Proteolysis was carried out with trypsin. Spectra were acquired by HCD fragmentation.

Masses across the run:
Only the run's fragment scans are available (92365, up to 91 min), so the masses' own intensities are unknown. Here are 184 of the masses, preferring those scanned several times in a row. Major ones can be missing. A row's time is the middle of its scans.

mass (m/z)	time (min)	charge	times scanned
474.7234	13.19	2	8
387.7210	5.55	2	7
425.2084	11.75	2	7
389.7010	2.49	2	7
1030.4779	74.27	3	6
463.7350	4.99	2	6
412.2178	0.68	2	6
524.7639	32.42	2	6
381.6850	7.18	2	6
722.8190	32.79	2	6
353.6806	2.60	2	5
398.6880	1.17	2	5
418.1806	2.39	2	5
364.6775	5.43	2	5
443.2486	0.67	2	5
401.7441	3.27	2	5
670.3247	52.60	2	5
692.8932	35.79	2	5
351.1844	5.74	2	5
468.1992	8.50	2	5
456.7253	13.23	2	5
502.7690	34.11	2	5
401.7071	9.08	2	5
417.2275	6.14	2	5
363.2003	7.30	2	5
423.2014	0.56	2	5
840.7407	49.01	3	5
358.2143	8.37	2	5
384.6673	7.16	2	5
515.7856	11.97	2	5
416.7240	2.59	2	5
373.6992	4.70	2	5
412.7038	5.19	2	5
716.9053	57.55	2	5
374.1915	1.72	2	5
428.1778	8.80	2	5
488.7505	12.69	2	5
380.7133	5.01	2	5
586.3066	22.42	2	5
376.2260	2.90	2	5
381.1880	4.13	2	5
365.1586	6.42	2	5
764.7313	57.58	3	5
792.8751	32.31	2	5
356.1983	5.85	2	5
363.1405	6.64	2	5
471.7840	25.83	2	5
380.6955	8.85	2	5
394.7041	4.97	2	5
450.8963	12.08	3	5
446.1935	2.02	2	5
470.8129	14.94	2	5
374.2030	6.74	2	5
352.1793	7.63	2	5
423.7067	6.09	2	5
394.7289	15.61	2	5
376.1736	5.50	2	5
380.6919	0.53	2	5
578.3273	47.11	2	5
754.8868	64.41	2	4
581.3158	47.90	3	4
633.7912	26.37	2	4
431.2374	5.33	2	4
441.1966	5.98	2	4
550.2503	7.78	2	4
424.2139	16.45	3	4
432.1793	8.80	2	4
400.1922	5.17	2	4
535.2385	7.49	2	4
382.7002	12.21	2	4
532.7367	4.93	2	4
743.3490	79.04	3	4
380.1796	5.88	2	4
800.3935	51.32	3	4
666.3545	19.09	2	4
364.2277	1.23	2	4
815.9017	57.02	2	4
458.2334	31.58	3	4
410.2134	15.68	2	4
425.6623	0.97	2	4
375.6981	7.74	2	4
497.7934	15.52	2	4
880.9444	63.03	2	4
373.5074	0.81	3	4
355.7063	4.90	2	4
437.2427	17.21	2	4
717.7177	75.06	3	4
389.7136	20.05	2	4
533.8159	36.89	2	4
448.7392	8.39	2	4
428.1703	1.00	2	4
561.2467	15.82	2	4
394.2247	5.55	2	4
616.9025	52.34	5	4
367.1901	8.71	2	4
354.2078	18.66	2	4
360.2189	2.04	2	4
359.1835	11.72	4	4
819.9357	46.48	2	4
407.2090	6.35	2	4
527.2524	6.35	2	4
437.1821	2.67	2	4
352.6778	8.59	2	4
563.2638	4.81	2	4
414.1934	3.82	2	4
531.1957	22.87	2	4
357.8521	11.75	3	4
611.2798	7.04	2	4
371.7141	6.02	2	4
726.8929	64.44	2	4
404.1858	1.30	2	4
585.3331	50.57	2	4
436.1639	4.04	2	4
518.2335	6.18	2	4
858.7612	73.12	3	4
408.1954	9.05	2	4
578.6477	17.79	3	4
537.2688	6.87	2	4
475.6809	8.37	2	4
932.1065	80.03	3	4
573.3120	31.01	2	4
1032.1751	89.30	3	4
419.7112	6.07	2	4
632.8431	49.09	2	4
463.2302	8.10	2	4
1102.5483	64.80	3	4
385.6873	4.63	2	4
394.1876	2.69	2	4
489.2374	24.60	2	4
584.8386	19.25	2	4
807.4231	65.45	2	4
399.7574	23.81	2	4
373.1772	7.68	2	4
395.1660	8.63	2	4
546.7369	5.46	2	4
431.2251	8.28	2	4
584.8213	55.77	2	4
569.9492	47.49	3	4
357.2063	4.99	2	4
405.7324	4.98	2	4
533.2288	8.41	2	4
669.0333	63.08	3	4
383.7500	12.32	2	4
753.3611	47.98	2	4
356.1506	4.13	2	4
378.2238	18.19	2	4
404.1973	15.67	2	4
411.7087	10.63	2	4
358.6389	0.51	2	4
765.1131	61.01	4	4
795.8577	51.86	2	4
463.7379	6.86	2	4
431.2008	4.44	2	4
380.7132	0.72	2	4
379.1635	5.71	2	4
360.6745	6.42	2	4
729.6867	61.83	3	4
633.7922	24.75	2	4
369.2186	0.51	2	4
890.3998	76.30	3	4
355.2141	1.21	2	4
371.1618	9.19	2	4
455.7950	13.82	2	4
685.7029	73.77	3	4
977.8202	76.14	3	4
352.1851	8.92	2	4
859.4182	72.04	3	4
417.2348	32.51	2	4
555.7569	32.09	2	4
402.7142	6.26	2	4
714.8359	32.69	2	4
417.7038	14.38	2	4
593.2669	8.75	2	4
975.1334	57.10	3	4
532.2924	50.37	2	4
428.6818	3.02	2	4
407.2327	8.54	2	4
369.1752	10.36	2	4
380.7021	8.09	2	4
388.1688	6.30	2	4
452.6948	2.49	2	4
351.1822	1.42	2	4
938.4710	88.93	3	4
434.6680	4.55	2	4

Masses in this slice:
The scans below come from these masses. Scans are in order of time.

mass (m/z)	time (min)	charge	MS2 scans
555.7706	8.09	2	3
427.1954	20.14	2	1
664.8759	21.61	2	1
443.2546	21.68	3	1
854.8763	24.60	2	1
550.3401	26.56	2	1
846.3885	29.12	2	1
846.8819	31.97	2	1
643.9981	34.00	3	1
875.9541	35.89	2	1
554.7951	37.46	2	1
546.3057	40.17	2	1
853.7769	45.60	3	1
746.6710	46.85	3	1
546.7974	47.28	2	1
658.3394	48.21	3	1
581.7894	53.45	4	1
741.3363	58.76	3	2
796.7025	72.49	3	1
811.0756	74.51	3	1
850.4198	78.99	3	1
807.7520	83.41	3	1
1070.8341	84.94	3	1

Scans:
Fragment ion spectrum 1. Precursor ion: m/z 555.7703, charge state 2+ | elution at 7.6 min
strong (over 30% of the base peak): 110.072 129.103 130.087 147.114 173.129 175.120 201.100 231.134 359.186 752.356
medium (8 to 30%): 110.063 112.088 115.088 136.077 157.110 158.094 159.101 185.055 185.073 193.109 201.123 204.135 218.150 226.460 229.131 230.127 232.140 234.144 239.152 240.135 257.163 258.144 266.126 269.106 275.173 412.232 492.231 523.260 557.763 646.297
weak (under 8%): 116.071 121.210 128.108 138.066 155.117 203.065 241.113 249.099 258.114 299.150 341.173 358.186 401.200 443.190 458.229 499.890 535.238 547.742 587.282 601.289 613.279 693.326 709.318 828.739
Top hit: unassigned

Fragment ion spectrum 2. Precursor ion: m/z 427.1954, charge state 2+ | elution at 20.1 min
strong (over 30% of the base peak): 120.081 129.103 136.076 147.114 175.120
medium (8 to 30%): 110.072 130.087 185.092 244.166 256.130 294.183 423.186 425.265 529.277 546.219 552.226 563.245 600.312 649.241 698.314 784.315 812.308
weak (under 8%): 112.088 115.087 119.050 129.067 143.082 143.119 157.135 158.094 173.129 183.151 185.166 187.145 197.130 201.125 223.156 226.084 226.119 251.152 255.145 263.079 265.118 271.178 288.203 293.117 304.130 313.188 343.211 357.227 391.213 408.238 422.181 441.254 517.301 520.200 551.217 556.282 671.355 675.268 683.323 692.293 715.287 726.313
Top hit: unknown

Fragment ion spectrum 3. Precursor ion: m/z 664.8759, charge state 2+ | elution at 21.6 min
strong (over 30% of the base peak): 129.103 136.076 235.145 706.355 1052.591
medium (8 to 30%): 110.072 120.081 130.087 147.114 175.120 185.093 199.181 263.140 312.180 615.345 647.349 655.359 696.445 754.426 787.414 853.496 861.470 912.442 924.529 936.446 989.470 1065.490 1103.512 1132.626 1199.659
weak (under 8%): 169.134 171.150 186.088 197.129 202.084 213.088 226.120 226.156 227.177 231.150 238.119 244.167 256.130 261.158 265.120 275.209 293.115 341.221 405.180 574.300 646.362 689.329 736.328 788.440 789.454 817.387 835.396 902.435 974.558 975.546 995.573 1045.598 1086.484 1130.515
Top hit: KFGAAVVTLEHR selected as M+1 (almost certain, 99%)
Fragment matches: y10 (1052.591); y11 (1199.659); y1 (175.120); y6 (754.426); immonium F (120.081); immonium H (110.072); y8 (924.529); y7 (853.496); y2 (312.180); y5 (655.359); y9 (995.573); int(AAVV) (341.221)

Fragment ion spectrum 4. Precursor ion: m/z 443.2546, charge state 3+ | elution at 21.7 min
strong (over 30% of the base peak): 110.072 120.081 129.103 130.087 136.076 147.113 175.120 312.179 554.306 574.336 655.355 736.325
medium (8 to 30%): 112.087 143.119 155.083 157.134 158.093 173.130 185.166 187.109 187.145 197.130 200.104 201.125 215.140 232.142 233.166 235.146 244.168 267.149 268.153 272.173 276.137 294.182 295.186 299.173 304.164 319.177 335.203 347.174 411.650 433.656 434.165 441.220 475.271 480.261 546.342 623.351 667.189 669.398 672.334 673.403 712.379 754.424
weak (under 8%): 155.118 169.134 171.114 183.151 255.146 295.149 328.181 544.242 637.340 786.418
Top hit: KFGAAVVTLEHR (almost certain, 99%)
Fragment matches: immonium F (120.081); immonium H (110.072); y5 (655.355); y1 (175.120); y2 (312.179); b6 (574.336); y4 (554.306); y6 (754.424); y3 (441.220); b5 (475.271); int(AV-CO) (143.119); a6 (546.342); int(FGAA) (347.174); int(GAA) (200.104); int(TL-CO) (187.145); int(VT-CO) (173.130); int(GAAV) (299.173); int(TL) (215.140); int(TL-H2O) (197.130); int(VT) (201.125); b7 (673.403); immonium R-NH3 (112.087); int(FGA) (276.137); y1-NH3 (158.093); y5-H2O^2 (319.177); int(AV) (171.114); y2-NH3 (295.149); y5^2 (328.181); y5-H2O (637.340)

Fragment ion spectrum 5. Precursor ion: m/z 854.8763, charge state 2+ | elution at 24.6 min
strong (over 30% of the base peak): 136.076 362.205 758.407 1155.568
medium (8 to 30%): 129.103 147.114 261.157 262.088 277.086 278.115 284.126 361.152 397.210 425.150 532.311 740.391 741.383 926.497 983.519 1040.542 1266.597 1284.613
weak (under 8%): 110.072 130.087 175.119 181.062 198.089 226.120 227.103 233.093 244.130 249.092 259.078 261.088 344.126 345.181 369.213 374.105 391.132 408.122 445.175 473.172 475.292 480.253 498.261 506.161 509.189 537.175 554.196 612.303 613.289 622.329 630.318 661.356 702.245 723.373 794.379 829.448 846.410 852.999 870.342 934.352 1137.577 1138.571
Top hit: YNM[Oxidation]EN[Deamidated]GGPAPEGITNK (almost certain, 99%)
Fragment matches: y7 (758.407); immonium Y (136.076); y3 (362.205); y12 (1155.568); y11 (1040.542); b2 (278.115); y9 (926.497); y1-H2O (129.103); y5 (532.311); y10 (983.519); b3 (425.150); y2 (261.157); y13 (1284.613); int(M[Oxidation]E) (277.086); y1 (147.114); y7-NH3 (741.383); int(PEGI) (397.210); int(PEG) (284.126); b3-CH4SO (361.152); int(NM[Oxidation]) (262.088); y13-H2O (1266.597); y7-H2O (740.391); y8 (829.448); b3-NH3 (408.122); y6 (661.356); y1-NH3 (130.087); int(NM[Oxidation]E) (391.132); int(M[Oxidation]E-CO) (249.092); b2-NH3 (261.088); y2-NH3 (244.130); b4 (554.196); int(PEGIT) (498.261); y4 (475.292); int(PEGITN) (612.303); int(PE) (227.103); int(GPA) (226.120); int(M[Oxidation]E-H2O) (259.078); y3-NH3 (345.181); int(NM[Oxidation]EN[Deamidated]) (506.161)

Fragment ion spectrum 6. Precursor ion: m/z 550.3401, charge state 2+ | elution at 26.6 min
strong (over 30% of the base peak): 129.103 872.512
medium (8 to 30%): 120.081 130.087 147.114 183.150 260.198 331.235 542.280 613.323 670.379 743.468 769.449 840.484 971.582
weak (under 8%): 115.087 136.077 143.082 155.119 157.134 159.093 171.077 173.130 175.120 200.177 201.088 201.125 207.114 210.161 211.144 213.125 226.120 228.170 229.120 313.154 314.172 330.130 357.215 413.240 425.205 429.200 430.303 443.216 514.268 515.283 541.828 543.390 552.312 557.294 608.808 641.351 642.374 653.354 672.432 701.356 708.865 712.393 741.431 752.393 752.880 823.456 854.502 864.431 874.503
Top hit: KVEAELVALK (more likely than not, 70%); else KVEAEIVALK (less likely, 30%)
Fragment matches for the leading candidate: y1-H2O (129.103); y8 (872.512); y1 (147.114); y1-NH3 (130.087); y3 (331.235); y9 (971.582); y2 (260.198); b6 (670.379); b8 (840.484); y7 (743.468); b7 (769.449); int(EAE) (330.130); int(EAEL) (443.216); parent-NH3^2 (541.828); y5 (543.390); y4 (430.303); b2-NH3 (211.144); y8-H2O (854.502); int(AELV) (413.240); b2 (228.170); int(VE-CO) (201.125); y6 (672.432); a2 (200.177); int(VEAE) (429.200); int(AEL) (314.172); b2-H2O (210.161); b5 (557.294); b3 (357.215); int(VE) (229.120); b8-NH3 (823.456); int(EA) (201.088); b6-NH3 (653.354)

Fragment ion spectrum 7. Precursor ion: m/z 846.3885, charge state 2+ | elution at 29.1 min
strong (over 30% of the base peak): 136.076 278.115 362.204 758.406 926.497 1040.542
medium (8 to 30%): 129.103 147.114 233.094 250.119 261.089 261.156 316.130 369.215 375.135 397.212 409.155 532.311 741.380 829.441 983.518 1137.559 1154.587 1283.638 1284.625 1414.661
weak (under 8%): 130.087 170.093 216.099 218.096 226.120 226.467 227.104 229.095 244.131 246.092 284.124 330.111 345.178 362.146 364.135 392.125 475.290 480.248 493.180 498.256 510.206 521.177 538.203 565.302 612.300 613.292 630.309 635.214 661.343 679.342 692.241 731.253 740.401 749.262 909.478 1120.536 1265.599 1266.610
Compared with scan 5, this peptide measures about 16.98 Da lighter. Shared peaks include scan 5's y3, y4, y5, y7, y8, y9, y10 and y11.
Top hit: YNMENGGPAPEGITNK (almost certain, 99%)
Fragment matches: b2 (278.115); y7 (758.406); immonium Y (136.076); y9 (926.497); y3 (362.204); y11 (1040.542); y12 (1154.587); y5 (532.311); b2-NH3 (261.089); y10 (983.518); y1-H2O (129.103); b3 (409.155); y13 (1283.638); y2 (261.156); int(NME) (375.135); y7-NH3 (741.380); y1 (147.114); int(PEGI) (397.212); a2 (250.119); y8 (829.441); y12-NH3 (1137.559); y14 (1414.661); int(NM) (246.092); y13-NH3 (1266.610); y7-H2O (740.401); int(PEG) (284.124); b3-NH3 (392.125); int(GPA) (226.120); b7-NH3 (749.262); b6-NH3 (692.241); int(PEGIT) (498.256); int(NM-CO) (218.096); y2-NH3 (244.131); int(PE) (227.104); int(PEGITN) (612.300); int(PAPEGI) (565.302); y4 (475.290); y9-NH3 (909.478); b4 (538.203); b5-NH3 (635.214); y1-NH3 (130.087); int(TN) (216.099); a4 (510.206); y3-NH3 (345.178); b4-NH3 (521.177); int(NGG) (229.095)

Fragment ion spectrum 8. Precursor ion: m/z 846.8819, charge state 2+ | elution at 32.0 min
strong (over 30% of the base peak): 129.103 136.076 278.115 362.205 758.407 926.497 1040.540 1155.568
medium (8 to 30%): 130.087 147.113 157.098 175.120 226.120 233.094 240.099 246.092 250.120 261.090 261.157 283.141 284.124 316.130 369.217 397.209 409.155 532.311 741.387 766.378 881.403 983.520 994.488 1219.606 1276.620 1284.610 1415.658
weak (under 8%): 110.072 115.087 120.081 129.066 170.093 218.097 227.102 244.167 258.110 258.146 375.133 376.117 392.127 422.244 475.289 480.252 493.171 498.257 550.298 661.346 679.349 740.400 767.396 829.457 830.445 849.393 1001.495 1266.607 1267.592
Against scan 7, this peptide measures about 0.99 Da heavier. Recurring here: scan 7's y2, y3, y4, y5, y7, y9, y10 and y11. Moved by the same mass: scan 7's y12 to 1155.568, y13 to 1284.610, y14 to 1415.658.
Top hit: YNMEN[Deamidated]GGPAPEGITNK (almost certain, 99%)
Fragment matches: b2 (278.115); y7 (758.407); immonium Y (136.076); y1-H2O (129.103); y9 (926.497); y11 (1040.540); y3 (362.205); y12 (1155.568); y5 (532.311); b2-NH3 (261.090); y1 (147.113); y10 (983.520); y13 (1284.610); y2 (261.157); y7-NH3 (741.387); a2 (250.120); b3 (409.155); int(GPA) (226.120); y1-NH3 (130.087); int(GGPA) (283.141); int(PEGI) (397.209); y14 (1415.658); int(NM) (246.092); int(PEG) (284.124); y7-H2O (740.400); int(MEN[Deamidated]) (376.117); int(NME) (375.133); int(NM-CO) (218.097); y13-H2O (1266.607); int(PEGIT) (498.257); b3-NH3 (392.127); y4 (475.289); int(PE) (227.102); y13-NH3 (1267.592)

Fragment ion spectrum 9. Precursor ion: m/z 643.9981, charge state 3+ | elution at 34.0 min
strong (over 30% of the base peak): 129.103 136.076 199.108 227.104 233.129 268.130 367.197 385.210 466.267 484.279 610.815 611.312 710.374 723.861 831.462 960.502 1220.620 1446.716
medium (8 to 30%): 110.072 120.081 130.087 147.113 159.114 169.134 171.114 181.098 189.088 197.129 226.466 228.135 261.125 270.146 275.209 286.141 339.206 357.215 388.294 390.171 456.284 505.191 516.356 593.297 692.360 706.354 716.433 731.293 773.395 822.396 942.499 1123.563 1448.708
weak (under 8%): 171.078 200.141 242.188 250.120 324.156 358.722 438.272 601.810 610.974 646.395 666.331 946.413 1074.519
Top hit: VPTSVPEPYEDAEQLKK (highly likely, 95%)
Fragment matches: y10^2 iso1 (611.312); y10^2 (610.815); y10 (1220.620); y8 (960.502); int(PT) (199.108); int(PE) (227.104); y7 (831.462); b7 (710.374); y1-H2O (129.103); b4-H2O (367.197); b5 (484.279); y12^2 (723.861); b4 (385.210); immonium Y (136.076); int(PY-CO) (233.129); y12 (1446.716); b5-H2O (466.267); int(PTS-H2O) (268.130); b2 (197.129); a2 (169.134); y9 (1123.563); y6 (716.433); y1 (147.113); y2 (275.209); int(PT-CO) (171.114); int(PY) (261.125); y8-H2O (942.499); a5 (456.284); int(PYED) (505.191); int(PTS) (286.141); a4 (357.215); y1-NH3 (130.087); b7-H2O (692.360); y4 (516.356); y3 (388.294); int(TS) (189.088); y13^2 (773.395); int(PT-H2O) (181.098); int(PEPYED) (731.293); y10-H2O^2 (601.810); y11-H2O^2 (666.331); int(TS-H2O) (171.078); int(PEP) (324.156); int(LK) (242.188); y6^2 (358.722); y16^3 (610.974)

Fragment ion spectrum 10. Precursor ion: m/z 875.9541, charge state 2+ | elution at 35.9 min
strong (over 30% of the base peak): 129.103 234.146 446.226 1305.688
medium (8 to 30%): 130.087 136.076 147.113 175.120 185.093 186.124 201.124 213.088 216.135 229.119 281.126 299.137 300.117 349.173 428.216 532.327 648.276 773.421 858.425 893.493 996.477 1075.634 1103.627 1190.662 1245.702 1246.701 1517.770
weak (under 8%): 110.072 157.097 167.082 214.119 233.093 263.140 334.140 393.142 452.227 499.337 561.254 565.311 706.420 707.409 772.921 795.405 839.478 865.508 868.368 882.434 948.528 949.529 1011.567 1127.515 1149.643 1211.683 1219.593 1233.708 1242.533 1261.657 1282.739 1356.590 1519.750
Top hit: YVIRPYTPISDPDSK (almost certain, 99%)
Fragment matches: b11 (1305.688); y4 (446.226); y2 (234.146); y1-H2O (129.103); immonium Y (136.076); b13 (1517.770); y1 (147.113); b7 (893.493); y4-H2O (428.216); b9 (1103.627); int(DP) (213.088); a9 (1075.634); y8 (858.425); b4 (532.327); int(DP-CO) (185.093); y2-H2O (216.135); int(IS) (201.124); y1-NH3 (130.087); y3 (349.173); b10 (1190.662); b2 (263.140); y5 (561.254); y11 (1219.593)

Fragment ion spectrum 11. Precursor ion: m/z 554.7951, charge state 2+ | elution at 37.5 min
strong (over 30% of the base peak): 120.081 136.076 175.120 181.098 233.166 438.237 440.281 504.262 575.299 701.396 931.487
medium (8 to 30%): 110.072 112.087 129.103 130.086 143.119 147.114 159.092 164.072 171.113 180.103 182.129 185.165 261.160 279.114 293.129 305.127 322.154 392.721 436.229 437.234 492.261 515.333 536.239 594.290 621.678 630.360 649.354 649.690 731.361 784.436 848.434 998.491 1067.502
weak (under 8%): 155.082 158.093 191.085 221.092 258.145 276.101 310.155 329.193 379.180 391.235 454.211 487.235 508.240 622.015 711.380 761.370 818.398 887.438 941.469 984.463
Top hit: FIM[Oxidation]AN[Deamidated]GALVR (almost certain, 99%)
Fragment matches: immonium F (120.081); a2 (233.166); y1 (175.120); y7 (701.396); y8-CH4SO (784.436); y6 (630.360); y5 (515.333); y8 (848.434); b2 (261.160); immonium R-NH3 (112.087); y1-NH3 (158.093)

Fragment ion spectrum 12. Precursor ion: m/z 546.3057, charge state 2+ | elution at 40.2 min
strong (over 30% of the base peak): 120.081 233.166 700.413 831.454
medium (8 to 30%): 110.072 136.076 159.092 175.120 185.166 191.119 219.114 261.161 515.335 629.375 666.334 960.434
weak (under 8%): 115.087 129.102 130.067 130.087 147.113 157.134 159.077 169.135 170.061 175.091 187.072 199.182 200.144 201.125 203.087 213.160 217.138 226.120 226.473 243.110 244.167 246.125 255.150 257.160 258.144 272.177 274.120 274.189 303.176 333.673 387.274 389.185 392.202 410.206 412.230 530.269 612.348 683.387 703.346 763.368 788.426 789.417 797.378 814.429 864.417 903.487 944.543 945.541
Compared with scan 11, this peptide measures about 16.98 Da lighter. The peaks in common include that scan's b2, y1 and y5. Shifted by that mass: that scan's y8 to 831.454.
Top hit: FIMANGALVR (almost certain, 99%)
Fragment matches: y8 (831.454); immonium F (120.081); a2 (233.166); y7 (700.413); b2 (261.161); y6 (629.375); y1 (175.120); int(LV-CO) (185.166); y5 (515.335); y8-NH3 (814.429); y2-NH3 (257.160); int(MA-CO) (175.091); int(LV) (213.160); y7-NH3 (683.387); y6-NH3 (612.348); int(MA) (203.087); y3 (387.274); y9 (944.543); b3 (392.202); y2 (274.189); int(ANG) (243.110)

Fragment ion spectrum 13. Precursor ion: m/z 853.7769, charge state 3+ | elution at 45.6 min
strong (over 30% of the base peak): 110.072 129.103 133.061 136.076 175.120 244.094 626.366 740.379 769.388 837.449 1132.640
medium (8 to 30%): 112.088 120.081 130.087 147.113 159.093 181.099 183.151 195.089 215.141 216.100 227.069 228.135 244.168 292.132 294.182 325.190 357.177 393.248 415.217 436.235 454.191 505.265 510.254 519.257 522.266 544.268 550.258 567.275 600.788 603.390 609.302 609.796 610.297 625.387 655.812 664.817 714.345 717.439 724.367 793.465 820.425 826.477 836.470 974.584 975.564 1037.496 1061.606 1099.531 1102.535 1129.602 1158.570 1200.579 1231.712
Top hit: HGTEGKPGSSVYQVASSAVNPLVFK (almost certain, 99%)
Fragment matches: immonium H (110.072); y1-H2O (129.103); immonium Y (136.076); y11 (1132.640); b2 (195.089); y1 (147.113); b13^2 (664.817); y10 (1061.606); b6 (610.297); y5 (603.390); immonium F (120.081); y2 (294.182); y12 (1231.712); b12^2 (600.788); y1-NH3 (130.087); y6 (717.439); b14^2 (714.345); b13-H2O^2 (655.812); b11^2 (519.257); int(NPL) (325.190); y3 (393.248); b11 (1037.496); b12 (1200.579); b11-H2O^2 (510.254)

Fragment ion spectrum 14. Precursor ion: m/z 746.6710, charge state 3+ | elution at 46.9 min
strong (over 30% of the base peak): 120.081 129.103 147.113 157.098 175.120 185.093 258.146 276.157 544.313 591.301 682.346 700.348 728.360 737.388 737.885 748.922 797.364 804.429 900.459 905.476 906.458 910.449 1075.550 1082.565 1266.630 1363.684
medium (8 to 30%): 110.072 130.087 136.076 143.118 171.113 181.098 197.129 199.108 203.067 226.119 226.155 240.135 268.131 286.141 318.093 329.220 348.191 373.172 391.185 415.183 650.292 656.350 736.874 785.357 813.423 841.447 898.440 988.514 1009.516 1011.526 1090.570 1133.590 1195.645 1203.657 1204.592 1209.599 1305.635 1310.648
Top hit: SDDETM[Oxidation]ANYIALLNHEETR (highly likely, 90%)
Fragment matches: y12-NH3^2 (728.360); y1 (175.120); y9 (1082.565); immonium Y (136.076); immonium H (110.072); y6 (785.357); y7 (898.440); b2 (203.067); y8 (1011.526); b3 (318.093); y10 (1195.645); y12^2 (736.874)

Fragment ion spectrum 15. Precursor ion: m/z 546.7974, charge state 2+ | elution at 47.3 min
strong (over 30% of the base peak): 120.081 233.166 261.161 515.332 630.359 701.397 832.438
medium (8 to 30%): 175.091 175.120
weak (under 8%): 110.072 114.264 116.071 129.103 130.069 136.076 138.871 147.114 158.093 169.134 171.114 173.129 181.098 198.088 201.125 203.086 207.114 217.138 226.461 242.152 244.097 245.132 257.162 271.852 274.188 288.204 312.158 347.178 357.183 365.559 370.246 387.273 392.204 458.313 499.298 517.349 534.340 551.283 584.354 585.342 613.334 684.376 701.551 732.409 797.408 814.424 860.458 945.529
Relative to scan 12, the neutral mass is about 0.98 Da heavier. Shared peaks include that scan's b2, b3, y1, y2, y3 and y5. Moved by the same mass: scan 12's y6 to 630.359, y7 to 701.397, y8 to 832.438, y9 to 945.529.
Top hit: FIMAN[Deamidated]GALVR (almost certain, 99%)
Fragment matches: a2 (233.166); immonium F (120.081); y8 (832.438); y7 (701.397); y6 (630.359); y5 (515.332); b2 (261.161); y1 (175.120); int(MA-CO) (175.091); y6-NH3 (613.334); int(IM-CO) (217.138); y2-NH3 (257.162); y1-NH3 (158.093); y9 (945.529); y4 (458.313); int(MA) (203.086); b3 (392.204); int(IM) (245.132); y2 (274.188); y3-NH3 (370.246); y7-NH3 (684.376); y3 (387.273); int(GAL) (242.152)

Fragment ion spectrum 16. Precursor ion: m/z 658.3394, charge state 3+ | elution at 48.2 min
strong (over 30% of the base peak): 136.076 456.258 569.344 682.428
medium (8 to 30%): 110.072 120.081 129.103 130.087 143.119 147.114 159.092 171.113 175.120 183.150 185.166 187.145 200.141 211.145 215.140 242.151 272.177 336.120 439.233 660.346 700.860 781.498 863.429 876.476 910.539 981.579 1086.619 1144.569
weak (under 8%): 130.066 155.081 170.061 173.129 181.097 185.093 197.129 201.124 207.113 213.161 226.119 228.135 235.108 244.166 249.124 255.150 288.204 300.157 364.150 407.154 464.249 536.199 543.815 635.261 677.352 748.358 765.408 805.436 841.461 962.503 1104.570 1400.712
Top hit: WLTTAPGAATTHWYQLR (highly likely, 90%)
Fragment matches: immonium Y (136.076); immonium H (110.072); immonium W (159.092); y1 (175.120); y12^2 (700.860); a2 (272.177); y8 (1104.570); y5 (765.408); int(APG) (226.119); y12 (1400.712); y2 (288.204)
Probably co-isolated: GDYAEVLLPPSR/2 at m/z 658.85, with b3 (336.120); y4 (456.258); b5 (536.199); y5 (569.344); y6 (682.428); b7 (748.358); y7 (781.498); y8 (910.539); y9 (981.579)

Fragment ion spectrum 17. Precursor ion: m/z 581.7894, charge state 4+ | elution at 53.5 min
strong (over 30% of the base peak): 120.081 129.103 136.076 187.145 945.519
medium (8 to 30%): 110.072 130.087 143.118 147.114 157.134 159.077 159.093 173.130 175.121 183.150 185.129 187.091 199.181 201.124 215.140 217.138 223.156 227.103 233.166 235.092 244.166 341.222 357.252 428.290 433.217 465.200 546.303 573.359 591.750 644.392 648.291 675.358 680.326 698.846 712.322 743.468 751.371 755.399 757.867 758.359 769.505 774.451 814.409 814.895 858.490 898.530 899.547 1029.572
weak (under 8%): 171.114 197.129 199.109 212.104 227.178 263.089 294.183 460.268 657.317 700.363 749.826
Top hit: MEEIEHFHELQILELGSNR (highly likely, 85%)
Fragment matches: immonium F (120.081); immonium H (110.072); y1 (175.121); y4 (433.217); b11^2 (712.322); y5 (546.303); b10^2 (648.291); y9 (1029.572); b9^2 (591.750)

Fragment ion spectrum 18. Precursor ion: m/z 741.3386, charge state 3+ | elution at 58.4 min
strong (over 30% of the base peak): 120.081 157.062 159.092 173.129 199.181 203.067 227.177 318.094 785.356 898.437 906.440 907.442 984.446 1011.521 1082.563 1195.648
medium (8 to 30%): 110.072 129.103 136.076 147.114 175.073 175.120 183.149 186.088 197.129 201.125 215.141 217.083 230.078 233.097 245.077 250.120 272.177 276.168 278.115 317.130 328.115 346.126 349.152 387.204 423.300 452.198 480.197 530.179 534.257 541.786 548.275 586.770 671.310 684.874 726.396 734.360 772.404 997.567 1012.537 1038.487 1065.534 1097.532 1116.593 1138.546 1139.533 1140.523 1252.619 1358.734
Compared with scan 14, the neutral mass is about 16.00 Da lighter. Recurring here: scan 14's b2, b3, y1, y6, y7, y8, y9 and y10.
Top hit: SDDETMANYIALLNHEETR (almost certain, 99%)
Fragment matches: y9 (1082.563); b2 (203.067); b3 (318.094); y7 (898.437); y6 (785.356); y10 (1195.648); y8 (1011.521); immonium Y (136.076); a2 (175.073); y1 (175.120); y2 (276.168); int(ANY) (349.152); y5 (671.310); y3-H2O (387.204); int(DET) (346.126); immonium H (110.072); y9-NH3 (1065.534); y13^2 (772.404); y9^2 (541.786); y4 (534.257); int(MAN) (317.130); b5-H2O (530.179); int(DET-H2O) (328.115); int(MANY) (480.197)

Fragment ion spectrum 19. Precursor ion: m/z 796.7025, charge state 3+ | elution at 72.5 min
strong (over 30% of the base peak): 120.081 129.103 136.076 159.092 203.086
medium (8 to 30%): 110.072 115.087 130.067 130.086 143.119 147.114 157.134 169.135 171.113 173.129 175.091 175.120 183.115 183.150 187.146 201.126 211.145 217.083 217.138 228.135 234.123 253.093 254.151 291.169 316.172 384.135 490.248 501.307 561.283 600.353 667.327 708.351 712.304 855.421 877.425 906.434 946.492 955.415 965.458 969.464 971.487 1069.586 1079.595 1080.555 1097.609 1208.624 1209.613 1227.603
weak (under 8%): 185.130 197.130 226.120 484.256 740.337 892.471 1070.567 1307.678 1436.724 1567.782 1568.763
Top hit: DHMINTWGYSTINFFAPMSR (almost certain, 99%)
Fragment matches: immonium F (120.081); immonium Y (136.076); immonium W (159.092); immonium H (110.072); y1 (175.120); y8 (969.464); y6 (708.351); y5 (561.283); y4 (490.248); y7 (855.421); b8 (955.415); int(IN) (228.135); b3 (384.135); b2 (253.093); b6 (712.304)

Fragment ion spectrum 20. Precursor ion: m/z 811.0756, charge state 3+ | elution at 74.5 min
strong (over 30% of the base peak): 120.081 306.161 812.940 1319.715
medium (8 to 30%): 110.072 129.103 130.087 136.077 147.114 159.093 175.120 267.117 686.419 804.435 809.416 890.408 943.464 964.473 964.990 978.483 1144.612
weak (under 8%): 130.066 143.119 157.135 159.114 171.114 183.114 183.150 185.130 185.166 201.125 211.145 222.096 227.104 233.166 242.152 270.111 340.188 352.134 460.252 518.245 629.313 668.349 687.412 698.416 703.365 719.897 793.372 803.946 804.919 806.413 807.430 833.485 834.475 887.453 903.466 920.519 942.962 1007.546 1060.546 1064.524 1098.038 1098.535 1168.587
Top hit: MYGFEALTFNIHSGYLEAIVR (highly likely, 90%)
Fragment matches: immonium F (120.081); y1 (175.120); immonium Y (136.077); a2 (267.117); immonium H (110.072); y10 (1144.612); y9 (1007.546); b3 (352.134); y8 (920.519); y19-NH3^2 (1060.546)

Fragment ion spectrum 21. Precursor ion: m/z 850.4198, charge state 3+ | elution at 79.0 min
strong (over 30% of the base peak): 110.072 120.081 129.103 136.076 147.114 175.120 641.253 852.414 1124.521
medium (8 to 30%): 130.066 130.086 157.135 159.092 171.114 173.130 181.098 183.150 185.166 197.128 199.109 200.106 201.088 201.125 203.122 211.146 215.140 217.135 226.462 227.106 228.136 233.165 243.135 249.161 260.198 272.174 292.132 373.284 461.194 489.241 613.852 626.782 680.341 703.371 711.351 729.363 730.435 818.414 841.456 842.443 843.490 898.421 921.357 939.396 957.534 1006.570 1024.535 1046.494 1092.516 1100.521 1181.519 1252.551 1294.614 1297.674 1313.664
Top hit: HGPSMMPGGSLEAYQYIEDILLK (highly likely, 90%)
Fragment matches: immonium Y (136.076); y1-H2O (129.103); immonium H (110.072); y1 (147.114); b6 (641.253); y1-NH3 (130.086); y8 (1006.570); b10 (939.396); b13 (1252.551); y6 (730.435); y2 (260.198); b10-H2O^2 (461.194); b10-H2O (921.357); b12 (1181.519); y3 (373.284); b13^2 (626.782)

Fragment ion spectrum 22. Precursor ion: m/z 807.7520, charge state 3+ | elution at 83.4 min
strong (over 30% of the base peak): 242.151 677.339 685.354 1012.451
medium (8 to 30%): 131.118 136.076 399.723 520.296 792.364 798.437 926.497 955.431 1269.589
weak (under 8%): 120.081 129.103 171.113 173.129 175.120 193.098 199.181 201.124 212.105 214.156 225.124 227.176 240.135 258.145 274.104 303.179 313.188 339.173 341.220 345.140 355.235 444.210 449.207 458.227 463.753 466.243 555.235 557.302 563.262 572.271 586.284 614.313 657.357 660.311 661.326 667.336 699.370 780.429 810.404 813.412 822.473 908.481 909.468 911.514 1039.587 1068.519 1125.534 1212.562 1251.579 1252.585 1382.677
Top hit: IQVSDAAIQLLGSLGYDPNYGAR (almost certain, 99%)
Fragment matches: y6 (677.339); y9 (1012.451); b2 (242.151); b7 (685.354); y12 (1269.589); b9 (926.497); b8 (798.437); y8 (955.431); y7 (792.364); immonium Y (136.076); y10 (1125.534); y1 (175.120); b10 (1039.587); int(LGS-H2O) (240.135); y11 (1212.562); b3 (341.220); int(SDAA) (345.140); y13 (1382.677); y3 (303.179); b2-NH3 (225.124); int(SL-CO) (173.129); y6-NH3 (660.311); b6 (614.313); b7-H2O (667.336); a2 (214.156); int(IQL) (355.235); y6^2 (339.173); y12-H2O iso1 (1252.585); b9-H2O (908.481); int(LL-CO) (199.181); int(LG) (171.113); y12-H2O (1251.579); b9-NH3 (909.468); int(LL) (227.176); int(LGS) (258.145); int(AIQ) (313.188); y4 (466.243); int(PN) (212.105); int(LGYD) (449.207); int(SL) (201.124); a7 (657.357); b8-H2O (780.429); int(SDA) (274.104)

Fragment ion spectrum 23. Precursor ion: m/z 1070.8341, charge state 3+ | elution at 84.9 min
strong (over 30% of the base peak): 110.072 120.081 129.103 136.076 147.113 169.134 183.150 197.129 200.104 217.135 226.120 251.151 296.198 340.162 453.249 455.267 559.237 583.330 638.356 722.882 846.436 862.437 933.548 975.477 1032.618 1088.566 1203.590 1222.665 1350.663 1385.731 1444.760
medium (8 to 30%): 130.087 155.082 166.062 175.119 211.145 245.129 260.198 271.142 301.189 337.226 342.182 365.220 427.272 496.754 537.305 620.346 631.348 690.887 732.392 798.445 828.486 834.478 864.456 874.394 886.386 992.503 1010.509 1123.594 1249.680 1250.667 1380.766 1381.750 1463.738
Top hit: DKDAEPTEFEESVAQALFDLENTNQELK (highly likely, 90%)
Fragment matches: immonium F (120.081); y11 (1350.663); b5 (559.237); y10 (1203.590); y1-H2O (129.103); y7 (846.436); y8 (975.477); y1 (147.113); b2-H2O (226.120); y9 (1088.566); y12 (1463.738); y1-NH3 (130.087); b8 (886.386); b16^2 (874.394); y5 (631.348); y6 (732.392); y2 (260.198); int(AQA) (271.142)

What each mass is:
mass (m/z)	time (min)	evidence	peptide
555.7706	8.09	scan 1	not assigned
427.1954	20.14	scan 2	not assigned
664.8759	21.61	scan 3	KFGAAVVTLEHR selected as M+1
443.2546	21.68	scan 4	KFGAAVVTLEHR
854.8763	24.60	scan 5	YNM[Oxidation]EN[Deamidated]GGPAPEGITNK
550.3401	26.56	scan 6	KVEAELVALK (I or L uncertain)
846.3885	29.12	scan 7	YNMENGGPAPEGITNK
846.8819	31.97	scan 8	YNMEN[Deamidated]GGPAPEGITNK
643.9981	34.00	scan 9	VPTSVPEPYEDAEQLKK
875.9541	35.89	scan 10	YVIRPYTPISDPDSK
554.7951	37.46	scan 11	FIM[Oxidation]AN[Deamidated]GALVR
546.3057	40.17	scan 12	FIMANGALVR
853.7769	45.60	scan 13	HGTEGKPGSSVYQVASSAVNPLVFK
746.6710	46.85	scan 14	SDDETM[Oxidation]ANYIALLNHEETR
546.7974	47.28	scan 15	FIMAN[Deamidated]GALVR
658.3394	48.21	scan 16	WLTTAPGAATTHWYQLR
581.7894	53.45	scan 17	MEEIEHFHELQILELGSNR
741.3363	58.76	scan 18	SDDETMANYIALLNHEETR
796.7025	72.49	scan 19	DHMINTWGYSTINFFAPMSR
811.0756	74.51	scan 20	MYGFEALTFNIHSGYLEAIVR
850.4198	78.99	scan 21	HGPSMMPGGSLEAYQYIEDILLK
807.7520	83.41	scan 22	IQVSDAAIQLLGSLGYDPNYGAR
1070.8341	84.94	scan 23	DKDAEPTEFEESVAQALFDLENTNQELK